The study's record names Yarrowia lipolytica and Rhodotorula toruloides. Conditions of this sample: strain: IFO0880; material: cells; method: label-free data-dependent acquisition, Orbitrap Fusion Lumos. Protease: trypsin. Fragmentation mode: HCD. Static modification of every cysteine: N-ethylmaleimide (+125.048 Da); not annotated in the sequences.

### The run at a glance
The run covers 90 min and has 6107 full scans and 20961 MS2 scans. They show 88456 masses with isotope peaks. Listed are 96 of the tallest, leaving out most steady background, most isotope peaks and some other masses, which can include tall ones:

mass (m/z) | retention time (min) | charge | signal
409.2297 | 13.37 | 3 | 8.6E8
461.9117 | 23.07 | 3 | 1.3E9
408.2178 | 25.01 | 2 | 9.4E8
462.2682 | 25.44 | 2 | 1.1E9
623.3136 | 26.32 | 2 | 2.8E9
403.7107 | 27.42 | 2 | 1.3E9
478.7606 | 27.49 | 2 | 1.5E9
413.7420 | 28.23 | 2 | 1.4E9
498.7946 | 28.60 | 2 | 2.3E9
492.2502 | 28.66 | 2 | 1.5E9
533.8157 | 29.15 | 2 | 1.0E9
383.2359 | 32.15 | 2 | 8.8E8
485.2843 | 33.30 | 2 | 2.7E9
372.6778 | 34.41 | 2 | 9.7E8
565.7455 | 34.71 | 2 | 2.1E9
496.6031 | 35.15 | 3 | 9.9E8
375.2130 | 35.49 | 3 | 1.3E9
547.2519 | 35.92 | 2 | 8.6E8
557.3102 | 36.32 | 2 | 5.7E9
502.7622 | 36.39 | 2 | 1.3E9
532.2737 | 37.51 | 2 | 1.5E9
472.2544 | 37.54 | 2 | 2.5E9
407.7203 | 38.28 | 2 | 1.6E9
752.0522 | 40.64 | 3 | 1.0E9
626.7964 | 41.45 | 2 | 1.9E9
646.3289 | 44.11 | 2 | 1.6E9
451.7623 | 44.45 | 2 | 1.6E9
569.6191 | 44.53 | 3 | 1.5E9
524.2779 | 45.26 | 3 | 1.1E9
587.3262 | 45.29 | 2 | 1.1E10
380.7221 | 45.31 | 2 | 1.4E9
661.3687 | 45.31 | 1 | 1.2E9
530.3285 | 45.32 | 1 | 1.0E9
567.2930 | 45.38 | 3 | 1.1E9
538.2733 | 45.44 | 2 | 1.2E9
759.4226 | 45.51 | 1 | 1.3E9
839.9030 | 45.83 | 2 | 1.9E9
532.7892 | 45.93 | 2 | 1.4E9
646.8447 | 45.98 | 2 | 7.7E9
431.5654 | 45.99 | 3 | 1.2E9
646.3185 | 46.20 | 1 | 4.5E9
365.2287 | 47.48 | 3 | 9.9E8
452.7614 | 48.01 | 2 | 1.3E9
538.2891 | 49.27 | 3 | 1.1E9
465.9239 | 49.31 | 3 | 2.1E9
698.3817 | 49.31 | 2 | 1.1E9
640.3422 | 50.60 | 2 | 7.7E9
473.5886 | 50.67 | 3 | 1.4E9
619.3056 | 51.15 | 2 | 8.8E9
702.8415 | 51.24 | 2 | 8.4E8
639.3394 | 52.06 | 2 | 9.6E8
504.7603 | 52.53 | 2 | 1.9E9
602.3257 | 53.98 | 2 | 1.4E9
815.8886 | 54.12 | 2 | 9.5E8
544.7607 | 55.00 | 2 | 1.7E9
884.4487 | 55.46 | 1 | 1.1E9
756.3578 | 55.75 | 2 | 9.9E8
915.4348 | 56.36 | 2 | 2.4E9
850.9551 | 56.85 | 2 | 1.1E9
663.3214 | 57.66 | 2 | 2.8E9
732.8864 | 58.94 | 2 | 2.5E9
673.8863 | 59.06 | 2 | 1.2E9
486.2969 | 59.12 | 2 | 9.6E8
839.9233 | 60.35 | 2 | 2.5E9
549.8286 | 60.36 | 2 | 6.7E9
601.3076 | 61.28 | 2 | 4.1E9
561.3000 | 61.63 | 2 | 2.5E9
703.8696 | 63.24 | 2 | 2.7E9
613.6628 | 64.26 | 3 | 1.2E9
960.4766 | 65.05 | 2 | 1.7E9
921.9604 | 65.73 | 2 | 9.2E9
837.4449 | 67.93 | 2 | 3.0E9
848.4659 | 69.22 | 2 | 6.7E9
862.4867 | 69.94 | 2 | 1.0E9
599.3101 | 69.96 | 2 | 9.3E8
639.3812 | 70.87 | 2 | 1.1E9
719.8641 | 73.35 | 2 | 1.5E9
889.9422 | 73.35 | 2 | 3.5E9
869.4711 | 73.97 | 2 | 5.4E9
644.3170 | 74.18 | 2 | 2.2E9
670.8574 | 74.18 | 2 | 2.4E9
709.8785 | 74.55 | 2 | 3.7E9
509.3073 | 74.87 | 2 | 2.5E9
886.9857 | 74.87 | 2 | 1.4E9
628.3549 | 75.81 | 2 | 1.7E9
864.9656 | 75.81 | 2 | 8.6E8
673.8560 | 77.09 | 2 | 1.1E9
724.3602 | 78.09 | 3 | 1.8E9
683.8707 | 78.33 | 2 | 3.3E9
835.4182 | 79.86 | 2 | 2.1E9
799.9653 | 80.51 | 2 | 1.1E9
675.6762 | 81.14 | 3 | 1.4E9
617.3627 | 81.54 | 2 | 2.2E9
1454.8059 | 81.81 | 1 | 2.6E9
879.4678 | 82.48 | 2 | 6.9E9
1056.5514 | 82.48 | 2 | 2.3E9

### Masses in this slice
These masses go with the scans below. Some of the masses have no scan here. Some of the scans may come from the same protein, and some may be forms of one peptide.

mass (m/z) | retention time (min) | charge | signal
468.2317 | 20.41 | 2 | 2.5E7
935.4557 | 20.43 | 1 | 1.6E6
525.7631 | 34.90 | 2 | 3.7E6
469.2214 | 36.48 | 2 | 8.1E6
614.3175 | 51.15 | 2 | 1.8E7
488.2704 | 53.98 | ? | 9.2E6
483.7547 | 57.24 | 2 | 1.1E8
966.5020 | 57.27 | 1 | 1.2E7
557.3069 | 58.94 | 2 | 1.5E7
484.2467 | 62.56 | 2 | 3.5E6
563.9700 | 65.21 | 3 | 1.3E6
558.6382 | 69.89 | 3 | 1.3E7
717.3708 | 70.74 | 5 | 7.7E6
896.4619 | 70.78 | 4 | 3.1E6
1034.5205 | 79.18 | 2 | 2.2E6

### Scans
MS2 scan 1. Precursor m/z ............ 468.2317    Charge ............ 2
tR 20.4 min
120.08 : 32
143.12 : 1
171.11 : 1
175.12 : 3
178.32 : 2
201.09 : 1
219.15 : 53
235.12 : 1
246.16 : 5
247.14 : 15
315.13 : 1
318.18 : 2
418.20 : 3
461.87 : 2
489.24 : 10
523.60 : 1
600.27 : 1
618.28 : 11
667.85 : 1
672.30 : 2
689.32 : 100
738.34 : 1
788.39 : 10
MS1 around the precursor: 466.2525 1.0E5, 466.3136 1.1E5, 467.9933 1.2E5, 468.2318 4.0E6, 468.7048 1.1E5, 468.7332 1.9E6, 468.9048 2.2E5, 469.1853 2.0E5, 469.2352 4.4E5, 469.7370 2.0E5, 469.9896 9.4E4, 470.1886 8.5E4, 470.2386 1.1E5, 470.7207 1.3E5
Ion assignments: 120.08 F immonium, 143.12 int VA-CO, 171.11 int VA, 175.12 y1, 201.09 int AE, 219.15 a2, 246.16 y2, 247.14 b2, 315.13 int AEN, 318.18 b3, 489.24 y4, 600.27 y5-H2O, 618.28 y5, 672.30 b6-H2O, 689.32 y6, 788.39 y7
Leading candidate: FVAENEAR
ID confidence: 99%
From: BY PROTMAP: gi|472586765|gb|EMS24284.1| ABC metal ion transporter, putative [Rhodosporidium toruloides NP11] gi|647398178|emb|CDR41822.1| RHTO0S06e06766g1_1 [Rhodosporidium toruloides] (FGENESH: predicted gene_3.451, A0A0K3C8S5)

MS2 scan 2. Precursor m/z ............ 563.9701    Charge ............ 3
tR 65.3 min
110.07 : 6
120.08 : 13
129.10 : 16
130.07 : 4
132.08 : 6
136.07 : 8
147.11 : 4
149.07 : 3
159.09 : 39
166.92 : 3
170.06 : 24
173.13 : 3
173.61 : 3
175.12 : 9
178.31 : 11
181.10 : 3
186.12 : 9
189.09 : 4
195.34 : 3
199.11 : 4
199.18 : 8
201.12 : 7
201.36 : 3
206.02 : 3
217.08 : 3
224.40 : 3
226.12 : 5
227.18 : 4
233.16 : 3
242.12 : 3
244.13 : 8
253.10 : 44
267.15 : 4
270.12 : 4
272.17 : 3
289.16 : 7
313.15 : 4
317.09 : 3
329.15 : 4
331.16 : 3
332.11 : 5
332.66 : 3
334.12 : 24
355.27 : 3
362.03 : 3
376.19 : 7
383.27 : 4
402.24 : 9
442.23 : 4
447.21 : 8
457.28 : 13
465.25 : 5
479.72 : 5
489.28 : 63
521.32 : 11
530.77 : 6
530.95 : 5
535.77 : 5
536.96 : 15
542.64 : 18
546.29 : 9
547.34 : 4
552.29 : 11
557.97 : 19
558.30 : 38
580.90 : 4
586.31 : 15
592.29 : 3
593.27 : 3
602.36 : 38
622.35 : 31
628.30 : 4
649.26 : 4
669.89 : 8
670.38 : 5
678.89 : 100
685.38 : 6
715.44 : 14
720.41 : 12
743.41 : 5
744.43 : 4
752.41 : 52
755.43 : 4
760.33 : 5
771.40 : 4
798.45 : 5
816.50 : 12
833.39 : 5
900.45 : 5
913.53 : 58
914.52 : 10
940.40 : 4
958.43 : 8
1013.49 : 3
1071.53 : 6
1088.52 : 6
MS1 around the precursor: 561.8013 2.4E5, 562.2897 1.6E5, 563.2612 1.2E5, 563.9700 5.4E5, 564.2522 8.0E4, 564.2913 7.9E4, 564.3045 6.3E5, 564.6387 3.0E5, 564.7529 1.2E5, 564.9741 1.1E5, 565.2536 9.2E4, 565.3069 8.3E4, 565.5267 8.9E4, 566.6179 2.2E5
Ion assignments: 159.09 W immonium, 173.13 int LS-CO, 175.12 y1, 181.10 int PT-H2O, 199.11 int PT, 199.18 int LI-CO, 201.12 int LS, 227.18 int LI, 244.13 int DK, 270.12 b2-CH4SO, 289.16 y2, 313.15 int SDK-H2O, 331.16 int SDK, 334.12 b2, 402.24 y3, 442.23 int DKPT, 447.21 b3, 457.28 y8²⁺, 479.72 b8-NH3²⁺, 489.28 y4, 521.32 y9²⁺, 535.77 b9-H2O²⁺, 542.64 precursor-CH4SO³⁺, 557.97 precursor-H2O³⁺, 558.30 precursor-NH3³⁺, 602.36 y5, 622.35 y11²⁺, 649.26 b5, 669.89 y12-H2O²⁺, 670.38 y12-NH3²⁺, 678.89 y12²⁺, 715.44 y6, 720.41 y13-CH4SO²⁺, 743.41 y13-H2O²⁺, 752.41 y13²⁺, 760.33 b6-NH3, 816.50 y7, 913.53 y8, 958.43 b8-NH3
Leading candidate: WM[Oxidation]LSDKPTLISINR
ID confidence: 99%
From: Alpha-1,3/1,6-mannosyltransferase ALG2 (AAT19DRAFT_10095, A0A2S9ZZR1)

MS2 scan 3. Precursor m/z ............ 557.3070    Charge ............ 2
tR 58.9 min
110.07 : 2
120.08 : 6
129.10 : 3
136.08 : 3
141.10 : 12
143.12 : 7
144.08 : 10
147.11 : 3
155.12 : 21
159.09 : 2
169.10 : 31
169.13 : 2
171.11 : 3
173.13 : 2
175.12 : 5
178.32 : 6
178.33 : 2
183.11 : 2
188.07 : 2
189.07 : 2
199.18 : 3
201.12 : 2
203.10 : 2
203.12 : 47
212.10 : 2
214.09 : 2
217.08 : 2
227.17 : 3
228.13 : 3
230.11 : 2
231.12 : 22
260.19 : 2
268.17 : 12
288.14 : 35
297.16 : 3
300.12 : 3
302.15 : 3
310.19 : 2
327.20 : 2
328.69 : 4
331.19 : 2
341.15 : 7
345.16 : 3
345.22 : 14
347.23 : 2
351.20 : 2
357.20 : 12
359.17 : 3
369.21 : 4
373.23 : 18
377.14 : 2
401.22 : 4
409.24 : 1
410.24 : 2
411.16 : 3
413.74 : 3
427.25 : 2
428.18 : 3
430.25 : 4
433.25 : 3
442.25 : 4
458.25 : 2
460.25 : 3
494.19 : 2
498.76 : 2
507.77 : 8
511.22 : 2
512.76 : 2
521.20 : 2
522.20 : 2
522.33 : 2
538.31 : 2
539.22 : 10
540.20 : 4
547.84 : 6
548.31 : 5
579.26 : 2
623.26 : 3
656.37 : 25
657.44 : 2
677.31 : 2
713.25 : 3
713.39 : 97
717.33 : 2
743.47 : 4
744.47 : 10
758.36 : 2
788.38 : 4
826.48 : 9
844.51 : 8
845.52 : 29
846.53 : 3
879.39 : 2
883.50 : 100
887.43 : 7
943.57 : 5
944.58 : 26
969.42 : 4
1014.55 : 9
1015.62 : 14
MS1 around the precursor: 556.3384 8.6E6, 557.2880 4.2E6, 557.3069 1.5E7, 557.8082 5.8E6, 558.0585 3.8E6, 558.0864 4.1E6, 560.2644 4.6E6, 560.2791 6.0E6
Ion assignments: 143.12 int GI-CO, 171.11 int GI, 175.12 y1, 189.07 int MG, 203.12 a2, 228.13 int GIG, 231.12 b2, 268.17 int IGP, 288.14 b3, 302.15 int MGI, 328.69 y6²⁺, 345.22 y3, 357.20 y7²⁺, 359.17 int MGIG, 373.23 a4, 401.22 b4, 413.74 y8²⁺, 430.25 a5, 433.25 y9-H2O²⁺, 442.25 y9²⁺, 458.25 b5, 460.25 y4, 498.76 y10-H2O²⁺, 507.77 y10²⁺, 548.31 precursor-H2O²⁺, 656.37 y6, 713.39 y7, 826.48 y8, 883.50 y9, 1014.55 y10
Leading candidate: VMGIGPVDGIR
ID confidence: 99%
From: Thiolase, N-terminal domain-domain containing protein (AAT19DRAFT_8885, A0A2T0AIH1)

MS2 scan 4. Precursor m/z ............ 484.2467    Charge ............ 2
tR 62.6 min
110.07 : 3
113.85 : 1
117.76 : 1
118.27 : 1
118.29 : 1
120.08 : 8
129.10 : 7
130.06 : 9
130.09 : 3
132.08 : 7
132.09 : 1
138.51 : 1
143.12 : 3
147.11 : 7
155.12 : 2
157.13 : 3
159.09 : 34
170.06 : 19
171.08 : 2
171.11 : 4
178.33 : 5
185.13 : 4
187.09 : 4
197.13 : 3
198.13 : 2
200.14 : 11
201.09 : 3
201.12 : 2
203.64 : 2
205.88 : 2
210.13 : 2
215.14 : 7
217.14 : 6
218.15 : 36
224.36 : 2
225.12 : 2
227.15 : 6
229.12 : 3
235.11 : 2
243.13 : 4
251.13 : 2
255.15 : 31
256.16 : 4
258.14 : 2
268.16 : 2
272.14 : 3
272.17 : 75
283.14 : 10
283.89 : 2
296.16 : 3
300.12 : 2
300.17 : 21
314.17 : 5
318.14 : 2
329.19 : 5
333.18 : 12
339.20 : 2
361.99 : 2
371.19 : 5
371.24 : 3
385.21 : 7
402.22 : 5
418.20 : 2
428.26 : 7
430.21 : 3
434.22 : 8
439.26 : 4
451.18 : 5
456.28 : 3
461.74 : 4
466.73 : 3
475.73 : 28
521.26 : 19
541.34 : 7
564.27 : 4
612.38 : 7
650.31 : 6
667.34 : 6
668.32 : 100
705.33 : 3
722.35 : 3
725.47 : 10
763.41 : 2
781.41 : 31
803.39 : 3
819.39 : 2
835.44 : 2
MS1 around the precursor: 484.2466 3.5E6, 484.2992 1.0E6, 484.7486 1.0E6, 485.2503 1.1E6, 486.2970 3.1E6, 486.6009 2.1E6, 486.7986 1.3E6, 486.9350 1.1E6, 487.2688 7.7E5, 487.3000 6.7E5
Ion assignments: 120.08 F immonium, 129.10 y1-H2O, 130.09 y1-NH3, 147.11 y1, 159.09 W immonium, 201.12 y2-NH3, 218.15 y2, 235.11 int FS, 272.17 a2, 300.17 b2, 333.18 y3, 434.22 y4, 451.18 int FSTN[Deamidated], 475.73 precursor-NH3²⁺, 521.26 y5, 650.31 y6-H2O, 668.32 y6, 781.41 y7
Leading candidate: WLFSTN[Deamidated]AK
ID confidence: 99%
From: Cytochrome c oxidase subunit 1 (COX1, Q9B6E7, Yarrowia lipolytica)

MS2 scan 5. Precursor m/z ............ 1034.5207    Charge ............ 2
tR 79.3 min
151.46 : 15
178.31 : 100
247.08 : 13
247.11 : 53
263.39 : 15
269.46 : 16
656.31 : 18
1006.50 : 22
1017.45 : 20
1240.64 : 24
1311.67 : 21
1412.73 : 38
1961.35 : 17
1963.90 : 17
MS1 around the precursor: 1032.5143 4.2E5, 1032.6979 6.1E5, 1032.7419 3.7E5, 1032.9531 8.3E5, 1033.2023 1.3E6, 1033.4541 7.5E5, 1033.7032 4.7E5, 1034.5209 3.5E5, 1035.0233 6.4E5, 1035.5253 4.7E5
Ion assignments: 247.11 y2, 656.31 y6, 1240.64 y11, 1311.67 y12, 1412.73 b13
Leading candidate: LEDSLAQALTDRVPNPTPM
ID confidence: 60%
From: Thiolase, N-terminal domain-domain containing protein (AAT19DRAFT_8885, A0A2T0AIH1), if the peptide is right

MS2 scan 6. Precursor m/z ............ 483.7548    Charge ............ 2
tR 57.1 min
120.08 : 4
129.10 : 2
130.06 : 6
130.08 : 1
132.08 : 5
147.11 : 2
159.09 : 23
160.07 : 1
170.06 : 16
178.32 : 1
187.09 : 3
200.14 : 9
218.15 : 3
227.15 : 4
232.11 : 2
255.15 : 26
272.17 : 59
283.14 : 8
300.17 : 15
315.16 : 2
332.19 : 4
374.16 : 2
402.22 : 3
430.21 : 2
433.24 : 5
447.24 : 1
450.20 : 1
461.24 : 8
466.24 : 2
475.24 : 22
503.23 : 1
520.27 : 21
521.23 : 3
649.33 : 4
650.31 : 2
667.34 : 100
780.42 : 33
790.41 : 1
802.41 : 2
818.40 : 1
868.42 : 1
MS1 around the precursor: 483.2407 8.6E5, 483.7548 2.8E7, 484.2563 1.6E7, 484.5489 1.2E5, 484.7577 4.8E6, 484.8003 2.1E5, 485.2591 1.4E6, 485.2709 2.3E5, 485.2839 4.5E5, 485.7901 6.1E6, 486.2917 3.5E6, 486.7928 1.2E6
Against scan 4, the neutral mass is about 0.98 Da lighter. Recurring here: scan 4's b2, y1 and y2. Moved by the same mass: scan 4's y3 to 332.19, y4 to 433.24, y5 to 520.27, y6 to 667.34, y7 to 780.42.
Ion assignments: 120.08 F immonium, 129.10 y1-H2O, 130.08 y1-NH3, 147.11 y1, 159.09 W immonium, 218.15 y2, 272.17 a2, 300.17 b2, 315.16 y3-NH3, 332.19 y3, 374.16 int STNA, 433.24 y4, 447.24 b3, 450.20 int FSTN, 475.24 precursor-NH3²⁺, 520.27 y5, 649.33 y6-H2O, 650.31 y6-NH3, 667.34 y6, 780.42 y7
Leading candidate: WLFSTNAK
ID confidence: 99%
From: Cytochrome c oxidase subunit 1 (COX1, Q9B6E7, Yarrowia lipolytica)

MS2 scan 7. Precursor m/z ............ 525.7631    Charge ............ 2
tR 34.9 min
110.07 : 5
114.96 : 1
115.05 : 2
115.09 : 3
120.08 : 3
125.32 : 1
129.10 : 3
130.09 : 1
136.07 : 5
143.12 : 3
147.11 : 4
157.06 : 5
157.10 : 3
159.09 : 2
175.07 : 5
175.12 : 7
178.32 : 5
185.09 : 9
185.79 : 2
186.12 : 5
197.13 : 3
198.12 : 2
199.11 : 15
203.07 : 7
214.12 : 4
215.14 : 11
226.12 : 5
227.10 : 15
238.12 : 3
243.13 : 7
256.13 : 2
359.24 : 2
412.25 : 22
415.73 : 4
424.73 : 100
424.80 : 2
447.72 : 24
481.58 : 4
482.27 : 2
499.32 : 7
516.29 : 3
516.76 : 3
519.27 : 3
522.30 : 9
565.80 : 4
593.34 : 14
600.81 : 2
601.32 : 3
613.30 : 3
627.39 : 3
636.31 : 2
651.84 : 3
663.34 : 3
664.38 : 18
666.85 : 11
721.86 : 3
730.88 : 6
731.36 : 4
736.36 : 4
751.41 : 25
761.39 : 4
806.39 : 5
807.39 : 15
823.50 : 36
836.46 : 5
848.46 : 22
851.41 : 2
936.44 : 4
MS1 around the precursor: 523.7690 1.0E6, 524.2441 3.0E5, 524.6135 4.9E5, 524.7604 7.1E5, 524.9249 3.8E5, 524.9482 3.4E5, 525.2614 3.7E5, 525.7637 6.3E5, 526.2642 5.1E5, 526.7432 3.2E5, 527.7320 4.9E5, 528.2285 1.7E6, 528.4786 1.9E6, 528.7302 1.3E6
Ion assignments: 136.07 Y immonium, 157.10 int PS-CO, 175.07 a2, 175.12 y1, 185.09 int PS, 203.07 b2, 238.12 int PSA-H2O, 256.13 int PSA, 359.24 y3, 415.73 y8-H2O²⁺, 424.73 y8²⁺, 516.76 precursor-H2O²⁺, 522.30 y4, 593.34 y5, 664.38 y6, 751.41 y7, 848.46 y8
Leading candidate: SDPSAAYLAR
ID confidence: 99%
From: Thiolase, N-terminal domain-domain containing protein (AAT19DRAFT_8885, A0A2T0AIH1)

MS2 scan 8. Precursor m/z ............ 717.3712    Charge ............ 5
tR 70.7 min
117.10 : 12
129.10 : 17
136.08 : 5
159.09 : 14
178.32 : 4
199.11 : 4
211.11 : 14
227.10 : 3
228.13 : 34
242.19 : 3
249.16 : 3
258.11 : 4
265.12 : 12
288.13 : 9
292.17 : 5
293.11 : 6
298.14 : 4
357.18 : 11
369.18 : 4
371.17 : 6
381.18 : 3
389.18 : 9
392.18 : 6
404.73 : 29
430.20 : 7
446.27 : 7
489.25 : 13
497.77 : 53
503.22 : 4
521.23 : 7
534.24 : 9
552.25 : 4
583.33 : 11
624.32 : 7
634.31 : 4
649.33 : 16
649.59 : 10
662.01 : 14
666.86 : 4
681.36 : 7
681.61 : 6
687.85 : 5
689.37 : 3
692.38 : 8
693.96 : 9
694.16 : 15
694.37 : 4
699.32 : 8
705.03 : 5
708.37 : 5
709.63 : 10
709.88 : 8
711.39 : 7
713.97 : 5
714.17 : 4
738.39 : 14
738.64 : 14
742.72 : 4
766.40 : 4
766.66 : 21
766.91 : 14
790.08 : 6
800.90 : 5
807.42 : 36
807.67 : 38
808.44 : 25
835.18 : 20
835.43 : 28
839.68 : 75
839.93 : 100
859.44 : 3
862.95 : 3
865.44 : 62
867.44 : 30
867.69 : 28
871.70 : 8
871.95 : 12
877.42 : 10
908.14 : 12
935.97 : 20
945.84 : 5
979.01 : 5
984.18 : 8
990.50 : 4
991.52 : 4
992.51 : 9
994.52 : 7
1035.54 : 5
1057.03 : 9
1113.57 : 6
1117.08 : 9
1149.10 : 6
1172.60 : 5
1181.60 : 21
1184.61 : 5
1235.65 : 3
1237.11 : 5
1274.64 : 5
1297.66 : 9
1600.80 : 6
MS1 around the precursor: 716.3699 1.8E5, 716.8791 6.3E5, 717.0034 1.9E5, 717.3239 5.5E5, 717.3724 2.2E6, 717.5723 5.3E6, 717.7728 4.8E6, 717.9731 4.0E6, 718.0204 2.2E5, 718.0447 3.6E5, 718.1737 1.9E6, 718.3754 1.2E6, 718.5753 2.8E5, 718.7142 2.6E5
Ion assignments: 136.08 Y immonium, 159.09 W immonium, 211.11 b2-NH3, 228.13 b2, 292.17 y5²⁺, 298.14 int PEA, 357.18 b3, 369.18 int PEAA, 381.18 int PPAD, 392.18 int YID, 404.73 y7²⁺, 446.27 y4, 497.77 y8²⁺, 503.22 b4-NH3, 521.23 int EYID, 583.33 y5, 624.32 y16³⁺, 662.01 y17³⁺, 687.85 y12²⁺, 694.37 b18³⁺, 705.03 y18³⁺, 711.39 y6, 713.97 precursor-NH3⁵⁺, 714.17 precursor-NH3⁵⁺ 13C, 742.72 y19³⁺, 766.40 y20³⁺, 790.08 y21³⁺, 808.44 y7, 865.44 y23³⁺, 908.14 y24³⁺, 935.97 y16²⁺, 945.84 y25³⁺, 984.18 y26³⁺, 992.51 y17²⁺, 994.52 y8, 1057.03 y18²⁺, 1113.57 y19²⁺, 1149.10 y20²⁺, 1184.61 y21²⁺, 1297.66 y23²⁺
Leading candidate: VQEYIDLKPEAALELPDRQPPADWPQHGTIR
ID confidence: 99%
From: BY PROTMAP: gi|472586765|gb|EMS24284.1| ABC metal ion transporter, putative [Rhodosporidium toruloides NP11] gi|647398178|emb|CDR41822.1| RHTO0S06e06766g1_1 [Rhodosporidium toruloides] (FGENESH: predicted gene_3.451, A0A0K3C8S5)

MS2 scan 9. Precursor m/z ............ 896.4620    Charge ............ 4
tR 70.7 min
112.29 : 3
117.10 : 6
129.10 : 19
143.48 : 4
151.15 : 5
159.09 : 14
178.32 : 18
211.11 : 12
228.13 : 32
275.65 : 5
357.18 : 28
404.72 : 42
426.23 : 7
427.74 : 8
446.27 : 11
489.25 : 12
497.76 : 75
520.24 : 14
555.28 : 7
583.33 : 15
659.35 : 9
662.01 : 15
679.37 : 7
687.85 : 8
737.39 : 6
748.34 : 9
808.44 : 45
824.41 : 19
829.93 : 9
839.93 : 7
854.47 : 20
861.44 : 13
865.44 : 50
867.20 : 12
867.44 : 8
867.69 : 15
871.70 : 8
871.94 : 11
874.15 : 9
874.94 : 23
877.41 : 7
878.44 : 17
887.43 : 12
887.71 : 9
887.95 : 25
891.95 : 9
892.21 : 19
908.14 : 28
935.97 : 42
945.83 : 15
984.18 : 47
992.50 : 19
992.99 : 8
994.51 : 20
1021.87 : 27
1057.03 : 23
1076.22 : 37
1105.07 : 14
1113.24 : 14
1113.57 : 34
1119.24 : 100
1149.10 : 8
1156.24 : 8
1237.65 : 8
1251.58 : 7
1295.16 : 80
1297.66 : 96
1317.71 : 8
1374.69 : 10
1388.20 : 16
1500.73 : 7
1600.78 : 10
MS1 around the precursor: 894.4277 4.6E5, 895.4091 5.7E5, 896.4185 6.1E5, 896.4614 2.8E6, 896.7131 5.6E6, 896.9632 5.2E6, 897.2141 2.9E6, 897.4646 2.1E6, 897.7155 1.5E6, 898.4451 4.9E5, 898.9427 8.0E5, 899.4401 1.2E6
Same neutral mass as scan 8, in a different charge state and at about the same time. Recurring here: scan 8's y18²⁺, y19²⁺, y20²⁺, y23²⁺, y23³⁺, y24³⁺, y25³⁺ and y26³⁺.
Ion assignments: 159.09 W immonium, 211.11 b2-NH3, 228.13 b2, 357.18 b3, 404.72 y7²⁺, 426.23 int KPEA, 446.27 y4, 489.25 y8-NH3²⁺, 497.76 y8²⁺, 520.24 b4, 555.28 y9²⁺, 583.33 y5, 662.01 y17³⁺, 687.85 y12²⁺, 748.34 b6, 808.44 y7, 829.93 y14²⁺, 861.44 b7, 865.44 y23³⁺, 878.44 y15-H2O²⁺, 887.43 y15²⁺, 891.95 precursor-H2O⁴⁺, 892.21 precursor-NH3⁴⁺, 908.14 y24³⁺, 935.97 y16²⁺, 945.83 y25³⁺, 984.18 y26³⁺, 992.50 y17²⁺, 994.51 y8, 1021.87 y27³⁺, 1057.03 y18²⁺, 1076.22 y28³⁺, 1105.07 b19²⁺, 1113.57 y19²⁺, 1119.24 y29³⁺, 1149.10 y20²⁺, 1237.65 b22²⁺, 1295.16 b23²⁺, 1297.66 y23²⁺, 1374.69 y12, 1388.20 b24²⁺
Leading candidate: VQEYIDLKPEAALELPDRQPPADWPQHGTIR
ID confidence: 99%
From: BY PROTMAP: gi|472586765|gb|EMS24284.1| ABC metal ion transporter, putative [Rhodosporidium toruloides NP11] gi|647398178|emb|CDR41822.1| RHTO0S06e06766g1_1 [Rhodosporidium toruloides] (FGENESH: predicted gene_3.451, A0A0K3C8S5)

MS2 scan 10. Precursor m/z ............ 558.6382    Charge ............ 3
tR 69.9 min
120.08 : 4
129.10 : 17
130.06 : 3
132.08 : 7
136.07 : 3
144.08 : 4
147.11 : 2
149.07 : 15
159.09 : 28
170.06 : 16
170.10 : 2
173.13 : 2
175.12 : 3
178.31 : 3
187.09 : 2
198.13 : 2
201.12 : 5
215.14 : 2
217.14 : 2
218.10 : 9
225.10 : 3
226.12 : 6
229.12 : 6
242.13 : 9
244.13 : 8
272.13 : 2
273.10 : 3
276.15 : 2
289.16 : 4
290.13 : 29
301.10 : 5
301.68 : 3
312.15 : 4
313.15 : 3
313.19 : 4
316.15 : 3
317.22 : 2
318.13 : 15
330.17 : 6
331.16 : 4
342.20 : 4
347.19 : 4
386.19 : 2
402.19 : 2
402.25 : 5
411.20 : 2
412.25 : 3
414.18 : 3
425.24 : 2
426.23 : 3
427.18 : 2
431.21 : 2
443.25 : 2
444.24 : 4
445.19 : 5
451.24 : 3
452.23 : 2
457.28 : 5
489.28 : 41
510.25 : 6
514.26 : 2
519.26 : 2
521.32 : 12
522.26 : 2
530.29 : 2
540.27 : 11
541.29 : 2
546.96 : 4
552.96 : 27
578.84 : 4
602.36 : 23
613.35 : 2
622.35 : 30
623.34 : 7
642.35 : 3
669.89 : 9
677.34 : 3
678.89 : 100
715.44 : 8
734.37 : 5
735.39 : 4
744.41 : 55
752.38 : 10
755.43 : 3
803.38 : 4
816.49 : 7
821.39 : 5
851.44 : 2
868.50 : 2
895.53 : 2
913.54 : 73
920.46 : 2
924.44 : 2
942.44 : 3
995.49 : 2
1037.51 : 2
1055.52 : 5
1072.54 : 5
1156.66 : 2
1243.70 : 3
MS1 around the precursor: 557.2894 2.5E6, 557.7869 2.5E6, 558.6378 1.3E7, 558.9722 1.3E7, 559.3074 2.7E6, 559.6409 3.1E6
Against scan 2, the neutral mass is about 16.00 Da lighter. Recurring here: scan 2's y5, y6, y7, y8, y8²⁺, y9²⁺, y11²⁺ and y12²⁺. Moved by the same mass, divided by the ion's charge: scan 2's b2 to 318.13, b3 to 431.21, y13²⁺ to 744.41.
Ion assignments: 159.09 W immonium, 173.13 int LS-CO, 175.12 y1, 201.12 int LS, 215.14 int TL, 244.13 int DK, 272.13 y2-NH3, 289.16 y2, 290.13 a2, 301.68 y5²⁺, 313.15 int SDK-H2O, 316.15 int LSD, 318.13 b2, 331.16 int SDK, 402.25 y3, 431.21 b3, 444.24 int LSDK, 457.28 y8²⁺, 489.28 y4, 521.32 y9²⁺, 552.96 precursor-NH3³⁺, 578.84 y10²⁺, 602.36 y5, 613.35 y11-H2O²⁺, 622.35 y11²⁺, 669.89 y12-H2O²⁺, 678.89 y12²⁺, 715.44 y6, 744.41 y13²⁺, 816.49 y7, 895.53 y8-H2O, 913.54 y8, 942.44 b8-NH3, 1055.52 b9-NH3, 1072.54 b9, 1156.66 y10, 1243.70 y11
Leading candidate: WMLSDKPTLISINR
ID confidence: 99%
From: Alpha-1,3/1,6-mannosyltransferase ALG2 (AAT19DRAFT_10095, A0A2S9ZZR1)

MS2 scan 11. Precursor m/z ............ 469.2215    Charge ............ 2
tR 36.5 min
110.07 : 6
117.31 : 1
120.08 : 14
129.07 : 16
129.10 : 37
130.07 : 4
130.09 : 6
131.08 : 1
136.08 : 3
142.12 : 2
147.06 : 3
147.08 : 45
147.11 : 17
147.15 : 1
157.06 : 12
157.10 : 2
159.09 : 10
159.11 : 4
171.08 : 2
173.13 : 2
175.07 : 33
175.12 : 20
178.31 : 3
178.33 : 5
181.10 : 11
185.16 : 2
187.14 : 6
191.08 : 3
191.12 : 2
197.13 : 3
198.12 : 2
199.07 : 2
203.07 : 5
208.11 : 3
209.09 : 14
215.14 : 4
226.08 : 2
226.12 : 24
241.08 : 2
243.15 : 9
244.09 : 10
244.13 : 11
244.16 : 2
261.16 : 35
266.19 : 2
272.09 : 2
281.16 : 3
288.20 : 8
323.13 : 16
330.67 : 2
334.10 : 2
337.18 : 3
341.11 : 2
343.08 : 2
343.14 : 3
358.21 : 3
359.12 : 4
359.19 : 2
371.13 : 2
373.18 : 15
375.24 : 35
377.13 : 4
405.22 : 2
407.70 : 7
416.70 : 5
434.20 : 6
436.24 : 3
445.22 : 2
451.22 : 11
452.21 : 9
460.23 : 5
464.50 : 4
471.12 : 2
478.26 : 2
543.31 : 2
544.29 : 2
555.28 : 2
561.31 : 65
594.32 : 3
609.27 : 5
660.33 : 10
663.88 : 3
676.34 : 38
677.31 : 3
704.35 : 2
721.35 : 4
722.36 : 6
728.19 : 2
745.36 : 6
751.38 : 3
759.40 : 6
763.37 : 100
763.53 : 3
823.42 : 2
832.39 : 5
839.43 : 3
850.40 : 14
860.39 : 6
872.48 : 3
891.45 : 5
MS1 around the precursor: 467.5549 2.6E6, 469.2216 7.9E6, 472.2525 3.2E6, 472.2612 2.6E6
Ion assignments: 147.08 a2, 157.06 b2-H2O, 159.09 W immonium, 175.07 b2, 175.12 y1, 203.07 int SD, 244.09 b3-H2O, 281.16 y4²⁺, 288.20 y2, 358.21 y3-NH3, 359.12 b4-H2O, 373.18 y6-H2O²⁺, 375.24 y3, 377.13 b4, 416.70 y7-H2O²⁺, 543.31 y4-H2O, 544.29 y4-NH3, 561.31 y4, 676.34 y5, 745.36 y6-H2O, 763.37 y6, 832.39 y7-H2O, 850.40 y7
Leading candidate: SSSDWSIR
ID confidence: 99%
From: Alpha-1,3/1,6-mannosyltransferase ALG2 (AAT19DRAFT_10095, A0A2S9ZZR1)

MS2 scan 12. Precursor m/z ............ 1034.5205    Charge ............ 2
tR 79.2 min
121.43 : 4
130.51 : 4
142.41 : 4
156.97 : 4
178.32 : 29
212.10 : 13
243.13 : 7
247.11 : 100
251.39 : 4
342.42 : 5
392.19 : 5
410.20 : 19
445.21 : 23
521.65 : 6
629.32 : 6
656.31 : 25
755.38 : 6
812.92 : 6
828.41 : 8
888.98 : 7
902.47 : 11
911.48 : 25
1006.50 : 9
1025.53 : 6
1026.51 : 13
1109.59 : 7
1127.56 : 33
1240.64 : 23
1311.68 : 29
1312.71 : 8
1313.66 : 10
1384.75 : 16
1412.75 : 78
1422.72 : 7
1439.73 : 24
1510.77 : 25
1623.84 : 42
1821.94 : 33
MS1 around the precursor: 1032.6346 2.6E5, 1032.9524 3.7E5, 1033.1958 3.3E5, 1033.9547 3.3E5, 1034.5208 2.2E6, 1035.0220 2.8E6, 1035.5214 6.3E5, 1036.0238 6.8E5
Ion assignments: 212.10 int PN, 243.13 b2, 247.11 y2, 410.20 int PNPT, 445.21 y4, 629.32 b6, 656.31 y6, 755.38 y7, 828.41 b8, 902.47 b17-H2O²⁺, 911.48 y8, 1025.53 precursor-H2O²⁺, 1026.51 y9, 1127.56 y10, 1240.64 y11, 1311.68 y12, 1313.66 b12, 1384.75 a13, 1412.75 b13, 1422.72 y13-NH3, 1439.73 y13, 1510.77 y14, 1623.84 b15, 1821.94 b17
Leading candidate: LEDSLAQALTDRVPNPTPM
ID confidence: 99%
From: Thiolase, N-terminal domain-domain containing protein (AAT19DRAFT_8885, A0A2T0AIH1)

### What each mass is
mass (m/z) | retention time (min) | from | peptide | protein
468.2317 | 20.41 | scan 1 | FVAENEAR | BY PROTMAP: gi|472586765|gb|EMS24284.1| ABC metal ion transporter, putative [Rhodosporidium toruloides NP11] gi|647398178|emb|CDR41822.1| RHTO0S06e06766g1_1 [Rhodosporidium toruloides] (A0A0K3C8S5)
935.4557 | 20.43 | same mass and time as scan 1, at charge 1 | FVAENEAR | BY PROTMAP: gi|472586765|gb|EMS24284.1| ABC metal ion transporter, putative [Rhodosporidium toruloides NP11] gi|647398178|emb|CDR41822.1| RHTO0S06e06766g1_1 [Rhodosporidium toruloides] (A0A0K3C8S5)
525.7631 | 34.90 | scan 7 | SDPSAAYLAR | Thiolase, N-terminal domain-domain containing protein (A0A2T0AIH1)
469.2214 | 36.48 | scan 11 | SSSDWSIR | Alpha-1,3/1,6-mannosyltransferase ALG2 (A0A2S9ZZR1)
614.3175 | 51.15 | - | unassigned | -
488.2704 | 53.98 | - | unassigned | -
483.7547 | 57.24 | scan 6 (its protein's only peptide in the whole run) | WLFSTNAK | COX1 (rests on one peptide)
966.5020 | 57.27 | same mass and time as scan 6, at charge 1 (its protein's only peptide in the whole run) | WLFSTNAK | COX1 (rests on one peptide)
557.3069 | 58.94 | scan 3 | VMGIGPVDGIR | Thiolase, N-terminal domain-domain containing protein (A0A2T0AIH1)
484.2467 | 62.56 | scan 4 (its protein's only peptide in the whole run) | WLFSTN[Deamidated]AK | COX1 (rests on one peptide)
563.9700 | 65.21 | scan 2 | WM[Oxidation]LSDKPTLISINR | Alpha-1,3/1,6-mannosyltransferase ALG2 (A0A2S9ZZR1)
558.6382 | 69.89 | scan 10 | WMLSDKPTLISINR | Alpha-1,3/1,6-mannosyltransferase ALG2 (A0A2S9ZZR1)
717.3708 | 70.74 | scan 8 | VQEYIDLKPEAALELPDRQPPADWPQHGTIR | BY PROTMAP: gi|472586765|gb|EMS24284.1| ABC metal ion transporter, putative [Rhodosporidium toruloides NP11] gi|647398178|emb|CDR41822.1| RHTO0S06e06766g1_1 [Rhodosporidium toruloides] (A0A0K3C8S5)
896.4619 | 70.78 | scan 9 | VQEYIDLKPEAALELPDRQPPADWPQHGTIR | BY PROTMAP: gi|472586765|gb|EMS24284.1| ABC metal ion transporter, putative [Rhodosporidium toruloides NP11] gi|647398178|emb|CDR41822.1| RHTO0S06e06766g1_1 [Rhodosporidium toruloides] (A0A0K3C8S5)
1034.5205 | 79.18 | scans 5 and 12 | LEDSLAQALTDRVPNPTPM | Thiolase, N-terminal domain-domain containing protein (A0A2T0AIH1)

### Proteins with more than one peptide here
- Scans 1, 8 and 9: 2 peptides of BY PROTMAP: gi|472586765|gb|EMS24284.1| ABC metal ion transporter, putative [Rhodosporidium toruloides NP11] gi|647398178|emb|CDR41822.1| RHTO0S06e06766g1_1 [Rhodosporidium toruloides] (FGENESH: predicted gene_3.451, A0A0K3C8S5). These scans cover residues 1223-1230 and 1316-1346 of its 1611 residues.
- Scans 2, 10 and 11: 2 peptides of Alpha-1,3/1,6-mannosyltransferase ALG2 (AAT19DRAFT_10095, A0A2S9ZZR1). These scans cover residues 160-167 and 300-313 of its 592 residues.
- Scans 3, 7 and 12: 3 peptides of Thiolase, N-terminal domain-domain containing protein (AAT19DRAFT_8885, A0A2T0AIH1). These scans cover residues 58-67, 141-159 and 292-302 of its 397 residues. Scan 5 may belong here too.